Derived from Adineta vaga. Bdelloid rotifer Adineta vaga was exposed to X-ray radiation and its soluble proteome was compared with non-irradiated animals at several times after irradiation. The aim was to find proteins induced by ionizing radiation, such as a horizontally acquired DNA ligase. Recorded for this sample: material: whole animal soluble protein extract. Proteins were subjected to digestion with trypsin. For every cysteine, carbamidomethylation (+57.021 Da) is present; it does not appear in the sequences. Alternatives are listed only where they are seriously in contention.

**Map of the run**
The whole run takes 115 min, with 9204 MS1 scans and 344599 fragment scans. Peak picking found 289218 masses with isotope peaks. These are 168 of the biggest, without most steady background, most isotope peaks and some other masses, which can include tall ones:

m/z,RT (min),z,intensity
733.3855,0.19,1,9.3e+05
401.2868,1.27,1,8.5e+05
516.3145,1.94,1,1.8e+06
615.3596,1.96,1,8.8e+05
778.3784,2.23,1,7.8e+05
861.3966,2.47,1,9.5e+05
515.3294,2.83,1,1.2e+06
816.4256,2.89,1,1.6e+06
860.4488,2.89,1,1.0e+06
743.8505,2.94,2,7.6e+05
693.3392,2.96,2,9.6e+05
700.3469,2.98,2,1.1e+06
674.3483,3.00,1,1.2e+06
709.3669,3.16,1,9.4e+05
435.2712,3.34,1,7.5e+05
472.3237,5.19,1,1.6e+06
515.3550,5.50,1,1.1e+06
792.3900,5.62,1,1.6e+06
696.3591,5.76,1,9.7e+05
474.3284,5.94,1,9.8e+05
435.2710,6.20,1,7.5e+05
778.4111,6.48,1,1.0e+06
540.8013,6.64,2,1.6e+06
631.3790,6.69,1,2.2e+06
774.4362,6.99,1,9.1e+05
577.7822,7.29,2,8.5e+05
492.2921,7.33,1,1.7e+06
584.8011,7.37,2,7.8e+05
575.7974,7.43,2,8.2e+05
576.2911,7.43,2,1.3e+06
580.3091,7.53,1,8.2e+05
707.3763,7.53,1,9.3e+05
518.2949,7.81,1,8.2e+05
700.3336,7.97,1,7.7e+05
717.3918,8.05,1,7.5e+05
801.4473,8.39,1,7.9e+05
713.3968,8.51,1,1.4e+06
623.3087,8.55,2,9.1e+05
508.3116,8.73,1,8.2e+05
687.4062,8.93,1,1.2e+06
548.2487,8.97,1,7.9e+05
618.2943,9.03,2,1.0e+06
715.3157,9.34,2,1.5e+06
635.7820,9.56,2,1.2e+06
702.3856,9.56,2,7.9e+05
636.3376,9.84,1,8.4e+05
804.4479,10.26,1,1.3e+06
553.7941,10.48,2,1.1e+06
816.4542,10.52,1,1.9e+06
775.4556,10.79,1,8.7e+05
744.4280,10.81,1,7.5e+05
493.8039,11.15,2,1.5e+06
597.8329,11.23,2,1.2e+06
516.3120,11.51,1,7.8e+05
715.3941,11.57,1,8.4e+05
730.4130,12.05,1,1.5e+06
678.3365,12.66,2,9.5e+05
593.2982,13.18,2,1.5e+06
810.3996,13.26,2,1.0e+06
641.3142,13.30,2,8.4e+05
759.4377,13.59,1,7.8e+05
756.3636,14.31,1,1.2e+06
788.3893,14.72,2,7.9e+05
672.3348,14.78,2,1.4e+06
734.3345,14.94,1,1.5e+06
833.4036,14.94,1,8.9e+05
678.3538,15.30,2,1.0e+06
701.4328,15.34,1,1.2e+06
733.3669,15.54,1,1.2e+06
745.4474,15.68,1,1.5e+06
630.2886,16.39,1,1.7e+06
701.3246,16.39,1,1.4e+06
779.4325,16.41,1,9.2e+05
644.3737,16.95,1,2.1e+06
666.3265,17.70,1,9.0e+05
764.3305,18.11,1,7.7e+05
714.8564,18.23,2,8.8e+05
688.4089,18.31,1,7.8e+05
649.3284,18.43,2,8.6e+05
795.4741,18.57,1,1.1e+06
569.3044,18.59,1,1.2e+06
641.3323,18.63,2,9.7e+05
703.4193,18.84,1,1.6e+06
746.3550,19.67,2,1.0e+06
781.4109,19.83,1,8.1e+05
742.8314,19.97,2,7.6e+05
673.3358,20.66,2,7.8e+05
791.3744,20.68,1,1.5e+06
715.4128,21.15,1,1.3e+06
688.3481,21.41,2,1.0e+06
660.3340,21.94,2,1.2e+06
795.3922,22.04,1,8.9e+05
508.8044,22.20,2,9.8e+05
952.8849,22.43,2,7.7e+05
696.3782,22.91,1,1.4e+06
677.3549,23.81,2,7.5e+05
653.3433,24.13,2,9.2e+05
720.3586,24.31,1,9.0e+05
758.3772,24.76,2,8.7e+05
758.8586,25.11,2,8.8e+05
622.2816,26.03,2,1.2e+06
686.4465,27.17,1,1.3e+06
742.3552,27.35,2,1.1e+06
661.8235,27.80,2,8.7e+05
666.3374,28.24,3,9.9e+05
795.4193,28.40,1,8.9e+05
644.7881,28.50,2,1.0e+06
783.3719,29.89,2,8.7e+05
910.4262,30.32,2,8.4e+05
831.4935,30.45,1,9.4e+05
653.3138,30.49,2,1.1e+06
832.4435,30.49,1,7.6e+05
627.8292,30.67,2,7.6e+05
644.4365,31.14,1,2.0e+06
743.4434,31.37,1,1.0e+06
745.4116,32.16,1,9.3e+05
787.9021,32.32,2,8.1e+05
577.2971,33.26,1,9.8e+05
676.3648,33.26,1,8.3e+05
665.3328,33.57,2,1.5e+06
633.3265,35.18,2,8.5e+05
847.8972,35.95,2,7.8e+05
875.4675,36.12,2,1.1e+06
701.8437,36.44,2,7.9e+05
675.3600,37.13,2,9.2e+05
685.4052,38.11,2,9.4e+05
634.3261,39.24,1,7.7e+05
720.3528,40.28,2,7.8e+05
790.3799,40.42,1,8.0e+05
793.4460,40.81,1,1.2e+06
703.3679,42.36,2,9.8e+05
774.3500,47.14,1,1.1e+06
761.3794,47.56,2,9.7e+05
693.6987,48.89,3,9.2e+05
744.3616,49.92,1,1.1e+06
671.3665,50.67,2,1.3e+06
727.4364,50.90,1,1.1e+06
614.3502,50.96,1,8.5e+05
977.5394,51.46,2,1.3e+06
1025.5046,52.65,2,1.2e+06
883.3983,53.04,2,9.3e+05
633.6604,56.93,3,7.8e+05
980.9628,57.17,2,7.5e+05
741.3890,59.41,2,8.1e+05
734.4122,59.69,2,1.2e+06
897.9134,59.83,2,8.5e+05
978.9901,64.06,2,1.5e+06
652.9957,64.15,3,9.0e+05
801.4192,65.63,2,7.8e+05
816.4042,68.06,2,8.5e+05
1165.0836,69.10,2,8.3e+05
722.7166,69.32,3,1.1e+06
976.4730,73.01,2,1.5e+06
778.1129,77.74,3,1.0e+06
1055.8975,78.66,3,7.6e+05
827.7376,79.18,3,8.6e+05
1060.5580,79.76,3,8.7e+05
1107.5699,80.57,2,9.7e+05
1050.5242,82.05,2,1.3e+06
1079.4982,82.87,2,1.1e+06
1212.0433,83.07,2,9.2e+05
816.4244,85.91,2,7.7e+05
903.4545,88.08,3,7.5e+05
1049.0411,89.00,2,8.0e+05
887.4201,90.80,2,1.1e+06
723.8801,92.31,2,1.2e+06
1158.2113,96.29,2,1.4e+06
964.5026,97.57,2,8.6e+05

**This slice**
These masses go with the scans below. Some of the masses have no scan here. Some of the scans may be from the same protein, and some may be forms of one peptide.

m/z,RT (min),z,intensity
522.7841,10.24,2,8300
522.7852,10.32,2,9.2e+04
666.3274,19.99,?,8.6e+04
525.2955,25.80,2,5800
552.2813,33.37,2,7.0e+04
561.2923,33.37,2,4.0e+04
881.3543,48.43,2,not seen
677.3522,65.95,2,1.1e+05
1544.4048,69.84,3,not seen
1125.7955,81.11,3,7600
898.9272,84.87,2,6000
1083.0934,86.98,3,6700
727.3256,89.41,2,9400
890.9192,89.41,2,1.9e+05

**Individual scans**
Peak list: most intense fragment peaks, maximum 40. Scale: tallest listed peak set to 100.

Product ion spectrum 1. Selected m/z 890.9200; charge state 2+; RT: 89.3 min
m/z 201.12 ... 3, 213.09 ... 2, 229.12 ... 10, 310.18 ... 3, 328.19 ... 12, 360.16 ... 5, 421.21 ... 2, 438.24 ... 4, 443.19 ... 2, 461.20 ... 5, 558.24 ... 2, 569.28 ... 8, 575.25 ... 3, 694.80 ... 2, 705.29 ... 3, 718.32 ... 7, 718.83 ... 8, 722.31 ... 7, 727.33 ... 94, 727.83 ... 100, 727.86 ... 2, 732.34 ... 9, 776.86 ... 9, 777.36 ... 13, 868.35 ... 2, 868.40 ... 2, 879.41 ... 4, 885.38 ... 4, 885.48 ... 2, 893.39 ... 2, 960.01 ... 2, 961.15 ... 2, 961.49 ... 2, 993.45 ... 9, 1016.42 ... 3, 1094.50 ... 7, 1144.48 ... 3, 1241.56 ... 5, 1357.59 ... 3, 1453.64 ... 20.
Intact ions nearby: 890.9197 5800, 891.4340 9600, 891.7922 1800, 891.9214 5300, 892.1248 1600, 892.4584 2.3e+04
Peak labels: 201.12 a(2); 213.09 internal PD; 229.12 b(2); 310.18 y(2); 328.19 b(3); 360.16 internal PDF; 421.21 y(3)-NH3; 438.24 y(3); 461.20 internal PDFT; 569.28 y(4); 575.25 internal PDFTN; 718.32 y(11)-H2O^2; 718.83 y(11)-H2O^2 13C; 722.31 internal PDFTNF; 727.33 y(11)^2; 727.83 y(11)^2 13C; 732.34 y(5); 776.86 y(12)^2; 777.36 y(12)^2 13C; 879.41 y(6); 993.45 y(7); 1094.50 y(8); 1241.56 y(9); 1453.64 y(11)
Proposed peptides:
* DLVPDFTNFYMQYK, probability 99%
From: Succinate dehydrogenase [ubiquinone] iron-sulfur subunit, mitochondrial (EDS130_LOCUS6299, A0A813UQQ9, Adineta ricciae)

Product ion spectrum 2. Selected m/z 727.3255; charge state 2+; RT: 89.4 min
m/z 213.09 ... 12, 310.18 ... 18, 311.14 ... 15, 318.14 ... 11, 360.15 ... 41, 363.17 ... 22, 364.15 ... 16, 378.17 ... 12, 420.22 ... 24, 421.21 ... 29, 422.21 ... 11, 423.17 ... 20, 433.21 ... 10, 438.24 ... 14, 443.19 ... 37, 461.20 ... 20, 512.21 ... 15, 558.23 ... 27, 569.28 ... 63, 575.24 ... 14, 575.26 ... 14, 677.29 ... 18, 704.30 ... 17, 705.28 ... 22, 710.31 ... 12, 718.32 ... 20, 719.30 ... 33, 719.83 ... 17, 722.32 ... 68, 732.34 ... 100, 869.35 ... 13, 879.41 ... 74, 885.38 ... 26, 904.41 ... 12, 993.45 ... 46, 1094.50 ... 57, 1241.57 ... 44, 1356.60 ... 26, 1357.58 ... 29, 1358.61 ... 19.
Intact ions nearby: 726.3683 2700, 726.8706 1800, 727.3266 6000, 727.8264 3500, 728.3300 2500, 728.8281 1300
Compared with scan 1, this peptide measures about 327.19 Da lighter. The two peak together, so the shorter may have broken off the longer in the ion source. Recurring here: scan 1's y(2), y(3), y(4), y(5), y(6), y(7), y(8) and y(9).
Peak labels: 213.09 b(2); 310.18 y(2); 311.14 internal FY; 360.15 b(3); 363.17 internal FTN; 364.15 internal DFT; 420.22 y(3)-H2O; 421.21 y(3)-NH3; 423.17 internal YMQ; 433.21 a(4); 438.24 y(3); 443.19 b(4)-H2O; 461.20 b(4); 558.23 b(5)-NH3; 569.28 y(4); 575.24 b(5); 704.30 b(6)-H2O; 705.28 b(6)-NH3; 718.32 parent-H2O^2; 722.32 b(6); 732.34 y(5); 879.41 y(6); 885.38 b(7); 993.45 y(7); 1094.50 y(8); 1241.57 y(9); 1356.60 y(10)
Proposed peptides:
* PDFTNFYMQYK, probability 99%
From: Succinate dehydrogenase [ubiquinone] iron-sulfur subunit, mitochondrial (EDS130_LOCUS6299, A0A813UQQ9, Adineta ricciae)

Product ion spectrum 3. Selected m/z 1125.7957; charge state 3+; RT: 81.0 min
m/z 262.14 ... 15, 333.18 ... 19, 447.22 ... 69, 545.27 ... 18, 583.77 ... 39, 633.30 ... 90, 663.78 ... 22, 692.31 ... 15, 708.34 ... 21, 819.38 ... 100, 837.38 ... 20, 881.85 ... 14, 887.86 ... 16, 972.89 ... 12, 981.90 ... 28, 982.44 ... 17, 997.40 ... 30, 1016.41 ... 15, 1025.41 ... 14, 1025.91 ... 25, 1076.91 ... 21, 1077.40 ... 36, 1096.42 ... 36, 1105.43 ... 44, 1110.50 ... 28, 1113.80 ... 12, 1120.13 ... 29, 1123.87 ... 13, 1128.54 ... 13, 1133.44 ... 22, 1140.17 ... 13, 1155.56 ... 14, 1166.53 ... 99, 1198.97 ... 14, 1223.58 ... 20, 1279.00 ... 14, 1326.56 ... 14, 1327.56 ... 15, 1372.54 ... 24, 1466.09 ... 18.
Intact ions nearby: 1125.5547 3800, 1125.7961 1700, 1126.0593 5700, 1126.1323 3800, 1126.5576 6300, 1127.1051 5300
Peak labels: 262.14 y(2); 333.18 y(3); 447.22 y(4); 545.27 b(5); 583.77 y(9)^2; 633.30 y(5); 663.78 y(10)^2; 692.31 b(11)^2; 708.34 b(6); 819.38 y(6); 837.38 b(7); 887.86 b(14)^2; 972.89 b(16)-H2O^2; 981.90 b(16)^2; 982.44 y(7); 997.40 b(8); 1016.41 b(17)-H2O^2; 1025.41 b(17)^2; 1025.91 b(17)^2 13C; 1076.91 y(17)^2; 1077.40 y(17)^2 13C; 1096.42 b(18)-H2O^2; 1105.43 b(18)^2; 1110.50 b(9); 1120.13 parent-NH3^3; 1133.44 y(18)^2; 1166.53 y(9); 1223.58 b(10); 1279.00 b(21)^2; 1326.56 y(10); 1327.56 y(10) 13C
Proposed peptides:
* KLDGMYECILCACCSTSCPSYWWNADK, probability 99%
From: Succinate dehydrogenase [ubiquinone] iron-sulfur subunit, mitochondrial (EDS130_LOCUS6299, A0A813UQQ9, Adineta ricciae)

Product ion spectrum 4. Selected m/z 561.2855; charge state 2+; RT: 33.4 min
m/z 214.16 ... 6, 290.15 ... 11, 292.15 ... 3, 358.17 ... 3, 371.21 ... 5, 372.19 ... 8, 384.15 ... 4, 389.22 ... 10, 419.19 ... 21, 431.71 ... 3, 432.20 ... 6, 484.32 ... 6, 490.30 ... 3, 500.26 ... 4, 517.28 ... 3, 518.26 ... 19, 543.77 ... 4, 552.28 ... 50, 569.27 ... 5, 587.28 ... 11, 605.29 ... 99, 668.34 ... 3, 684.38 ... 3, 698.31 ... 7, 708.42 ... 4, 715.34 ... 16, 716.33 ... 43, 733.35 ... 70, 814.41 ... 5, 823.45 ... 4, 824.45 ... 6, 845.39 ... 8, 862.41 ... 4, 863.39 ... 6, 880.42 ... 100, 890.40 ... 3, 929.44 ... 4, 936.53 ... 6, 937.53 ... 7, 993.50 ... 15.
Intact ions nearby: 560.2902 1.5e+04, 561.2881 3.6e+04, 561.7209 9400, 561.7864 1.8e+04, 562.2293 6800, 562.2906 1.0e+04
Peak labels: 214.16 a(2); 290.15 y(2); 358.17 y(6)-H2O^2; 371.21 b(3)-H2O; 372.19 b(3)-NH3; 389.22 b(3); 419.19 y(3); 431.71 y(7)-H2O^2; 432.20 y(7)-NH3^2; 517.28 b(4); 518.26 y(4); 552.28 parent-H2O^2; 587.28 b(5)-NH3; 605.29 y(5); 715.34 y(6)-H2O; 716.33 y(6)-NH3; 733.35 y(6); 814.41 b(7)-H2O; 862.41 y(7)-H2O; 863.39 y(7)-NH3; 880.42 y(7); 929.44 b(8)-H2O; 993.50 y(8)
Proposed peptides:
* QLFQSVEDR, probability 99%
From: Succinate dehydrogenase [ubiquinone] iron-sulfur subunit, mitochondrial (EDS130_LOCUS6299, A0A813UQQ9, Adineta ricciae)

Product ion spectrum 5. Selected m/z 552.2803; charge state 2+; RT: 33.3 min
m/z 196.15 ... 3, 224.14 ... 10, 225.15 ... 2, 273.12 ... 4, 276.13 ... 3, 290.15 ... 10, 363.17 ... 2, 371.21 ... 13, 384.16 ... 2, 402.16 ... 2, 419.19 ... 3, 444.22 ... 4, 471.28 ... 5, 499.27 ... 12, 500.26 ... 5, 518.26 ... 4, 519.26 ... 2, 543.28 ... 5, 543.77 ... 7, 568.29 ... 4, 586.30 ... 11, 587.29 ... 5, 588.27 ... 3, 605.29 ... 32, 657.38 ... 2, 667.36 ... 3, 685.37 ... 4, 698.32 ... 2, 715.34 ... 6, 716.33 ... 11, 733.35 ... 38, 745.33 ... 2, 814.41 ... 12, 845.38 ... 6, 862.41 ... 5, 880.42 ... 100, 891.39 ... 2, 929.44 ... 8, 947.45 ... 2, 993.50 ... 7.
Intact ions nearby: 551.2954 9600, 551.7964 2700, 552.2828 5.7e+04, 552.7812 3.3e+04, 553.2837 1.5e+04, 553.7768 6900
Peak labels: none
Proposed peptides: no reliable match

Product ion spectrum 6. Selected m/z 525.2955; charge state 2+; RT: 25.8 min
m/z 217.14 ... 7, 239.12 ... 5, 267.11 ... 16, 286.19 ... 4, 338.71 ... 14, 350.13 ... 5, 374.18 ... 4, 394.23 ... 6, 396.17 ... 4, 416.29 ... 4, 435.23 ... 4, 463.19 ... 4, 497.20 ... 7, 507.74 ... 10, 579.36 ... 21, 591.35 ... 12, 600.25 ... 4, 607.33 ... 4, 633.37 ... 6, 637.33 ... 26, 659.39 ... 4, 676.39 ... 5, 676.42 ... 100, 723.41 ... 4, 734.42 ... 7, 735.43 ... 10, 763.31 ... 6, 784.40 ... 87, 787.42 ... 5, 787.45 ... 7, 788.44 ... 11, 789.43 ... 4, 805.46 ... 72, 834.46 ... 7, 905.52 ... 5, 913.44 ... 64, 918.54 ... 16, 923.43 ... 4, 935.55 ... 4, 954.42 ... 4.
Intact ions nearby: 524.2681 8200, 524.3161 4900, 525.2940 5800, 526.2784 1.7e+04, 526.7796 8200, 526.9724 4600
Peak labels: 217.14 a(2); 286.19 y(2)-NH3; 338.71 y(5)^2; 374.18 b(3); 394.23 y(6)-H2O^2; 416.29 y(3); 579.36 y(4); 659.39 y(5)-NH3; 676.42 y(5); 787.45 y(6)-H2O; 788.44 y(6)-NH3; 805.46 y(6); 918.54 y(7)
Proposed peptides:
* MIEPYLKR, probability 99%
From: Succinate dehydrogenase [ubiquinone] iron-sulfur subunit, mitochondrial (EDS130_LOCUS6299, A0A813UQQ9, Adineta ricciae)

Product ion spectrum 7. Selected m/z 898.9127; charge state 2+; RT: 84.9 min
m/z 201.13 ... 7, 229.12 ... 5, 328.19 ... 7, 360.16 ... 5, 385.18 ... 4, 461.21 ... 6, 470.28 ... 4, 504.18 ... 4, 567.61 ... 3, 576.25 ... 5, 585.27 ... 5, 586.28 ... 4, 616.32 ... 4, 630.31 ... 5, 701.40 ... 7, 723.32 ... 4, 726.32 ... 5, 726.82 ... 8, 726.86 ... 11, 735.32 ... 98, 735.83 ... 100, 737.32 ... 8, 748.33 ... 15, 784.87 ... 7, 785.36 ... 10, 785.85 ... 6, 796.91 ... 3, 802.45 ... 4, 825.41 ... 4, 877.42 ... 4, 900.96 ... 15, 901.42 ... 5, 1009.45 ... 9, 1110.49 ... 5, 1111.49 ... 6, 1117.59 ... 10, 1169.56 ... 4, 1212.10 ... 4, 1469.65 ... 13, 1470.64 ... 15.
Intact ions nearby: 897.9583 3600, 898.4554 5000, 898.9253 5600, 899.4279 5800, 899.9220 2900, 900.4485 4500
Against scan 1, the neutral mass is about 15.99 Da heavier. The peaks in common include scan 1's b(2) and b(3). Shifted by that mass: that scan's y(4) to 585.27, y(5) to 748.33, y(7) to 1009.45, y(8) to 1110.49, y(11) to 1469.65.
Peak labels: 201.13 a(2); 229.12 b(2); 328.19 b(3); 360.16 internal PDF; 461.21 internal PDFT; 585.27 y(4); 726.32 y(11)-H2O^2; 726.82 y(11)-H2O^2 13C; 735.32 y(11)^2; 735.83 y(11)^2 13C; 748.33 y(5); 784.87 y(12)^2; 785.36 y(12)^2 13C; 1009.45 y(7); 1110.49 y(8); 1111.49 y(8) 13C; 1469.65 y(11); 1470.64 y(11) 13C
Proposed peptides:
* DLVPDFTNFYM(ox)QYK, probability 90%
From: Succinate dehydrogenase [ubiquinone] iron-sulfur subunit, mitochondrial (EDS130_LOCUS6299, A0A813UQQ9, Adineta ricciae)

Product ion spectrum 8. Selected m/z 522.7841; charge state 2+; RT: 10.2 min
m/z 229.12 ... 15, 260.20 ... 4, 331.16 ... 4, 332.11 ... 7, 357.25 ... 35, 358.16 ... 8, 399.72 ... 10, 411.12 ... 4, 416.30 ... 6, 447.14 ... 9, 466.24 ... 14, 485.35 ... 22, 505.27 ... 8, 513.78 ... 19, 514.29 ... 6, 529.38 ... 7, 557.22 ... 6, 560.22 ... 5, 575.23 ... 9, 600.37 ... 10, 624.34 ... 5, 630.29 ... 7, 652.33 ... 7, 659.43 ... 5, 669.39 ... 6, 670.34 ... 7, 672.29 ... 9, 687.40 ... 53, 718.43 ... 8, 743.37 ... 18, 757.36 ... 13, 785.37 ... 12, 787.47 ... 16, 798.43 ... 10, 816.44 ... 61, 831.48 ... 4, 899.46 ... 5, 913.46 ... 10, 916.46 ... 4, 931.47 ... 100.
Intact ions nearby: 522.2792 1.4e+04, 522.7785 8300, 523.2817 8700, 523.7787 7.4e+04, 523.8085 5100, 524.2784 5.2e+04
Peak labels: 229.12 b(2); 260.20 y(2); 331.16 internal SDK; 332.11 internal DES; 357.25 y(3); 358.16 b(3); 399.72 y(7)-H2O^2; 447.14 internal DESD; 466.24 y(8)^2; 485.35 y(4); 513.78 parent-H2O^2; 560.22 b(5); 600.37 y(5); 669.39 y(6)-H2O; 687.40 y(6); 785.37 b(7); 798.43 y(7)-H2O; 816.44 y(7); 913.46 y(8)-H2O; 931.47 y(8)
Proposed peptides:
* IDESDKPLK, probability 99%
From: Succinate dehydrogenase [ubiquinone] iron-sulfur subunit, mitochondrial (EDS130_LOCUS6299, A0A813UQQ9, Adineta ricciae)

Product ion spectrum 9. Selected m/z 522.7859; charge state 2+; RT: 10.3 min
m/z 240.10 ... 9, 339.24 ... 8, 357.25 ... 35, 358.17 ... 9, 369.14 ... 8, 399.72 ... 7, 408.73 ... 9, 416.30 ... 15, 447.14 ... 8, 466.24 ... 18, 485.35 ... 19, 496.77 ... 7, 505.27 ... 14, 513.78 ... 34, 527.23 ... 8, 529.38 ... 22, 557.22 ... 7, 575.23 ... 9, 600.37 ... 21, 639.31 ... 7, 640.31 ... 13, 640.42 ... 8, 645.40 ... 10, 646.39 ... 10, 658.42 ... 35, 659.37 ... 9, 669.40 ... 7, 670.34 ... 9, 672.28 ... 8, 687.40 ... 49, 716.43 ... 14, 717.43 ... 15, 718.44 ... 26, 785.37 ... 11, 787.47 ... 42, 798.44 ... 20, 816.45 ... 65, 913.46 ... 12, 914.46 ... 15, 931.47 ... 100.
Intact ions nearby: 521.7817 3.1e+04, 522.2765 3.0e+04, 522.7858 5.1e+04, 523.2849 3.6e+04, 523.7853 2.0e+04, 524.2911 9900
The same precursor as scan 8 and at about the same time. Recurring here: that scan's b(7), y(3), y(4), y(5), y(6), y(7), y(8) and y(8)^2.
Peak labels: 339.24 y(3)-H2O; 357.25 y(3); 399.72 y(7)-H2O^2; 408.73 y(7)^2; 447.14 internal DESD; 466.24 y(8)^2; 485.35 y(4); 513.78 parent-H2O^2; 600.37 y(5); 669.40 y(6)-H2O; 687.40 y(6); 785.37 b(7); 798.44 y(7)-H2O; 816.45 y(7); 913.46 y(8)-H2O; 931.47 y(8)
Proposed peptides:
* IDESDKPLK, probability 99%
From: Succinate dehydrogenase [ubiquinone] iron-sulfur subunit, mitochondrial (EDS130_LOCUS6299, A0A813UQQ9, Adineta ricciae)

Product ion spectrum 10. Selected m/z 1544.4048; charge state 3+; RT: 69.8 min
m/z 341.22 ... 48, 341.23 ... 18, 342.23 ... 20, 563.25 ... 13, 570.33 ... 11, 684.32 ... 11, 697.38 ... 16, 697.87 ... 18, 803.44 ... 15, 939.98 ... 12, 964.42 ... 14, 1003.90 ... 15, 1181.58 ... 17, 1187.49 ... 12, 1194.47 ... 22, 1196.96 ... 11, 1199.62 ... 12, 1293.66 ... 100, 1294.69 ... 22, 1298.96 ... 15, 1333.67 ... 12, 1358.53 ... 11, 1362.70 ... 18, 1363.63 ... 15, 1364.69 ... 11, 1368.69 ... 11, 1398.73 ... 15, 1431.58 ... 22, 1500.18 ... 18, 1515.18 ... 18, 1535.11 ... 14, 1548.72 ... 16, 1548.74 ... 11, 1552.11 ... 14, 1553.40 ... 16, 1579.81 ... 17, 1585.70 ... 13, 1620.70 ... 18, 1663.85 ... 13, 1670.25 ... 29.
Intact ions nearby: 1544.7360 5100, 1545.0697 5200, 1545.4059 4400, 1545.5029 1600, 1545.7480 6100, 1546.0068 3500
Peak labels: none
Proposed peptides: none found

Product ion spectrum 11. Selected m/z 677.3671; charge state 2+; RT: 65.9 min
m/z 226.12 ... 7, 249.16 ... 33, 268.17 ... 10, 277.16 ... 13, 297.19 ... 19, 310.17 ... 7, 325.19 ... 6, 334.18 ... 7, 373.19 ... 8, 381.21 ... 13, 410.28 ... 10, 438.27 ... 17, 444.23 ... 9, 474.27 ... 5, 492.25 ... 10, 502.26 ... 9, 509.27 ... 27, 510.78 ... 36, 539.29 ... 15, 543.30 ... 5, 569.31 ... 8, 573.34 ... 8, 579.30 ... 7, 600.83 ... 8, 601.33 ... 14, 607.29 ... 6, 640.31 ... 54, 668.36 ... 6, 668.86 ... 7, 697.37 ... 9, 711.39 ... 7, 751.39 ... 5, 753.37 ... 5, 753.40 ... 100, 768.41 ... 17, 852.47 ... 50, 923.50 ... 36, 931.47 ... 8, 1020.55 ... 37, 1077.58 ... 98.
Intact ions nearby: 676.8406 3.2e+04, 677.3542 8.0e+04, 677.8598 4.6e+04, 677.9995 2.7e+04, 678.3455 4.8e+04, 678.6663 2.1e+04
Peak labels: 226.12 internal GPA; 249.16 a(2); 268.17 internal LGP; 277.16 b(2); 310.17 y(2); 325.19 internal GPAV; 334.18 b(3); 373.19 internal LMQ; 381.21 y(3); 444.23 internal LMQA; 474.27 a(5); 492.25 y(4)-NH3; 502.26 b(5); 509.27 y(4); 510.78 y(9)^2; 539.29 y(10)^2; 573.34 a(6); 601.33 b(6); 640.31 y(5); 668.36 parent-H2O^2; 668.86 parent-NH3^2; 753.40 y(6); 852.47 y(7); 923.50 y(8); 1020.55 y(9); 1077.58 y(10)
Proposed peptides:
* YLGPAVLMQAYK, probability 99%
From: Succinate dehydrogenase [ubiquinone] iron-sulfur subunit, mitochondrial (EDS130_LOCUS6299, A0A813UQQ9, Adineta ricciae)

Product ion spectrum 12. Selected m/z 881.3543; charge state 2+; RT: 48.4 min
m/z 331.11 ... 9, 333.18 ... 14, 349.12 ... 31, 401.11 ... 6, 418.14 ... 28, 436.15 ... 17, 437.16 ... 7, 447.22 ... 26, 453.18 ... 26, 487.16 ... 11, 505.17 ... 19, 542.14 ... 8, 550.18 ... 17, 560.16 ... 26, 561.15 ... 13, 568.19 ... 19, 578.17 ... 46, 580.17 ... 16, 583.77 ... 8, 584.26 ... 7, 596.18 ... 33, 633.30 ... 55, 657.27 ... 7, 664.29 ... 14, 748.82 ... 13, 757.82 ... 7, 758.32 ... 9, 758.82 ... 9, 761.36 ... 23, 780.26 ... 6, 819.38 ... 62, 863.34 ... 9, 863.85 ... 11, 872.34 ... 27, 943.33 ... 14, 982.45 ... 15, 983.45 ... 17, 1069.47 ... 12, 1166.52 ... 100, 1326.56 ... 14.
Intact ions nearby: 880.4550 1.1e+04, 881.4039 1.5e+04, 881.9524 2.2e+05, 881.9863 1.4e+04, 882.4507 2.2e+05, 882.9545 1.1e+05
Compared with scan 3, the neutral mass is about 1613.67 Da lighter. Recurring here: scan 3's y(3), y(4), y(5), y(6), y(7), y(9), y(9)^2 and y(10).
Peak labels: 331.11 b(3)-H2O; 333.18 y(3); 349.12 b(3); 418.14 b(4)-H2O; 436.15 b(4); 447.22 y(4); 568.19 a(5); 578.17 b(5)-H2O; 583.77 y(9)^2; 596.18 b(5); 633.30 y(5); 748.82 y(12)-H2O^2; 757.82 y(12)^2; 758.32 y(12)^2 13C; 758.82 y(12)^2 13C2; 780.26 b(7); 819.38 y(6); 872.34 parent-H2O^2; 943.33 b(8); 982.45 y(7); 983.45 y(7) 13C; 1069.47 y(8); 1166.52 y(9); 1326.56 y(10)
Proposed peptides:
* CSTSCPSYWWNADK, probability 99%
From: Succinate dehydrogenase [ubiquinone] iron-sulfur subunit, mitochondrial (EDS130_LOCUS6299, A0A813UQQ9, Adineta ricciae)

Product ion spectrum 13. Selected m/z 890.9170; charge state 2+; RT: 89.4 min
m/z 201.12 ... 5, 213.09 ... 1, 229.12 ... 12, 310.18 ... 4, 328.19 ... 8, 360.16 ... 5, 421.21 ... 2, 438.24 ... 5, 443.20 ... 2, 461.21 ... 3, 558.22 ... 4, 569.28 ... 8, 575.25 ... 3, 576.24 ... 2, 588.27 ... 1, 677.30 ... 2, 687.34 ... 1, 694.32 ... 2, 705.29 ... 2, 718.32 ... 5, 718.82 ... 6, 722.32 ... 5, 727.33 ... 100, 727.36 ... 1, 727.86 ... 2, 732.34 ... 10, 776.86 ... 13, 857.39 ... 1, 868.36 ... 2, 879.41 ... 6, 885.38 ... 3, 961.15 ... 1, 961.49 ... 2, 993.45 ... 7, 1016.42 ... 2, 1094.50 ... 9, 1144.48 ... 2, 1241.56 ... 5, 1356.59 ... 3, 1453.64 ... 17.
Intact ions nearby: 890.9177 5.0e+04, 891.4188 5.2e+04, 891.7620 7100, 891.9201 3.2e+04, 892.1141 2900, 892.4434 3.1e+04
Same precursor as scan 1 and at about the same time. Shared peaks include scan 1's y(5), y(6), y(7), y(8), y(9), y(11), y(11)^2 and y(12)^2.
Peak labels: 201.12 a(2); 213.09 internal PD; 229.12 b(2); 310.18 y(2); 328.19 b(3); 360.16 internal PDF; 421.21 y(3)-NH3; 438.24 y(3); 461.21 internal PDFT; 569.28 y(4); 575.25 internal PDFTN; 687.34 b(6); 718.32 y(11)-H2O^2; 718.82 y(11)-NH3^2; 722.32 internal PDFTNF; 727.33 y(11)^2; 732.34 y(5); 776.86 y(12)^2; 879.41 y(6); 993.45 y(7); 1094.50 y(8); 1241.56 y(9); 1356.59 y(10); 1453.64 y(11)
Proposed peptides:
* DLVPDFTNFYMQYK, probability 99%
From: Succinate dehydrogenase [ubiquinone] iron-sulfur subunit, mitochondrial (EDS130_LOCUS6299, A0A813UQQ9, Adineta ricciae)

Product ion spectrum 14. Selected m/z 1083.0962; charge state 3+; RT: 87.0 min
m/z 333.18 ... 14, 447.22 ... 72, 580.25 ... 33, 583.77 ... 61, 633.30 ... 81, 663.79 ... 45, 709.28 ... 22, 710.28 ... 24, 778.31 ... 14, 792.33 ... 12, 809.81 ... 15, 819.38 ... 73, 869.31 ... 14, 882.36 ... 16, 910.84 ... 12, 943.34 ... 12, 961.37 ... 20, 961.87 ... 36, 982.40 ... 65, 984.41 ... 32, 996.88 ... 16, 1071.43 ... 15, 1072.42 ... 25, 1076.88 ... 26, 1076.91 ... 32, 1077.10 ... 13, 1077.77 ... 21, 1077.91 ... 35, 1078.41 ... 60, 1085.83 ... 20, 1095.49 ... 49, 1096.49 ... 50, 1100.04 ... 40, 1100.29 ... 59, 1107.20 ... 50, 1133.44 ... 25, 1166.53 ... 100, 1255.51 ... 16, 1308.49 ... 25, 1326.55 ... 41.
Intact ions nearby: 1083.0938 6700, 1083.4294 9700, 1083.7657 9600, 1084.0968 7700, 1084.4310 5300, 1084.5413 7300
Against scan 3, the neutral mass is about 128.10 Da lighter. Recurring here: scan 3's y(4), y(5), y(6), y(9), y(9)^2, y(10)^2, y(17)^2 and y(18)^2. Shifted by that mass: scan 3's b(6) to 580.25 (b(5) here), b(7) to 709.28 (b(6) here), b(8) to 869.31 (b(7) here), b(9) to 982.40 (b(8) here), b(10) to 1095.49 (b(9) here).
Peak labels: 333.18 y(3); 447.22 y(4); 580.25 b(5); 583.77 y(9)^2; 633.30 y(5); 663.79 y(10)^2; 709.28 b(6); 792.33 y(13)-H2O^2; 819.38 y(6); 869.31 b(7); 961.37 y(15)^2; 961.87 y(15)^2 13C; 982.40 b(8); 996.88 y(16)^2; 1076.91 y(17)^2; 1077.10 parent-H2O^3; 1095.49 b(9); 1096.49 b(9) 13C; 1133.44 y(18)^2; 1166.53 y(9); 1255.51 b(10); 1326.55 b(11)
Proposed peptides:
* LDGMYECILCACCSTSCPSYWWNADK, probability 99%
From: Succinate dehydrogenase [ubiquinone] iron-sulfur subunit, mitochondrial (EDS130_LOCUS6299, A0A813UQQ9, Adineta ricciae)

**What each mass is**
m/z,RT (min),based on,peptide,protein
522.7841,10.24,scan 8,IDESDKPLK,"Succinate dehydrogenase [ubiquinone] iron-sulfur subunit, mitochondrial (A0A813UQQ9)"
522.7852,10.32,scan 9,IDESDKPLK,"Succinate dehydrogenase [ubiquinone] iron-sulfur subunit, mitochondrial (A0A813UQQ9)"
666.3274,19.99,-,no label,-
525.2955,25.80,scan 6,MIEPYLKR,"Succinate dehydrogenase [ubiquinone] iron-sulfur subunit, mitochondrial (A0A813UQQ9)"
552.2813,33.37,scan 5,no label,-
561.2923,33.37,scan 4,QLFQSVEDR,"Succinate dehydrogenase [ubiquinone] iron-sulfur subunit, mitochondrial (A0A813UQQ9)"
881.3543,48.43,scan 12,CSTSCPSYWWNADK,"Succinate dehydrogenase [ubiquinone] iron-sulfur subunit, mitochondrial (A0A813UQQ9)"
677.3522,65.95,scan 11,YLGPAVLMQAYK,"Succinate dehydrogenase [ubiquinone] iron-sulfur subunit, mitochondrial (A0A813UQQ9)"
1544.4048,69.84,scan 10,no label,-
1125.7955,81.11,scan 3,KLDGMYECILCACCSTSCPSYWWNADK,"Succinate dehydrogenase [ubiquinone] iron-sulfur subunit, mitochondrial (A0A813UQQ9)"
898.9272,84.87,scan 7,DLVPDFTNFYM(ox)QYK,"Succinate dehydrogenase [ubiquinone] iron-sulfur subunit, mitochondrial (A0A813UQQ9)"
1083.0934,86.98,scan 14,LDGMYECILCACCSTSCPSYWWNADK,"Succinate dehydrogenase [ubiquinone] iron-sulfur subunit, mitochondrial (A0A813UQQ9)"
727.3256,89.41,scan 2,PDFTNFYMQYK,"Succinate dehydrogenase [ubiquinone] iron-sulfur subunit, mitochondrial (A0A813UQQ9)"
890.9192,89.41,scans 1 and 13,DLVPDFTNFYMQYK,"Succinate dehydrogenase [ubiquinone] iron-sulfur subunit, mitochondrial (A0A813UQQ9)"

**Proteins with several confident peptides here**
- Scans 1, 2, 3, 4, 6, 7, 8, 9, 11, 12, 13 and 14: 9 peptides of Succinate dehydrogenase [ubiquinone] iron-sulfur subunit, mitochondrial (EDS130_LOCUS6299, A0A813UQQ9, Adineta ricciae). These scans cover residues 1677-1685, 1697-1718, 1728-1736 and 1738-1776 of its 1848 residues.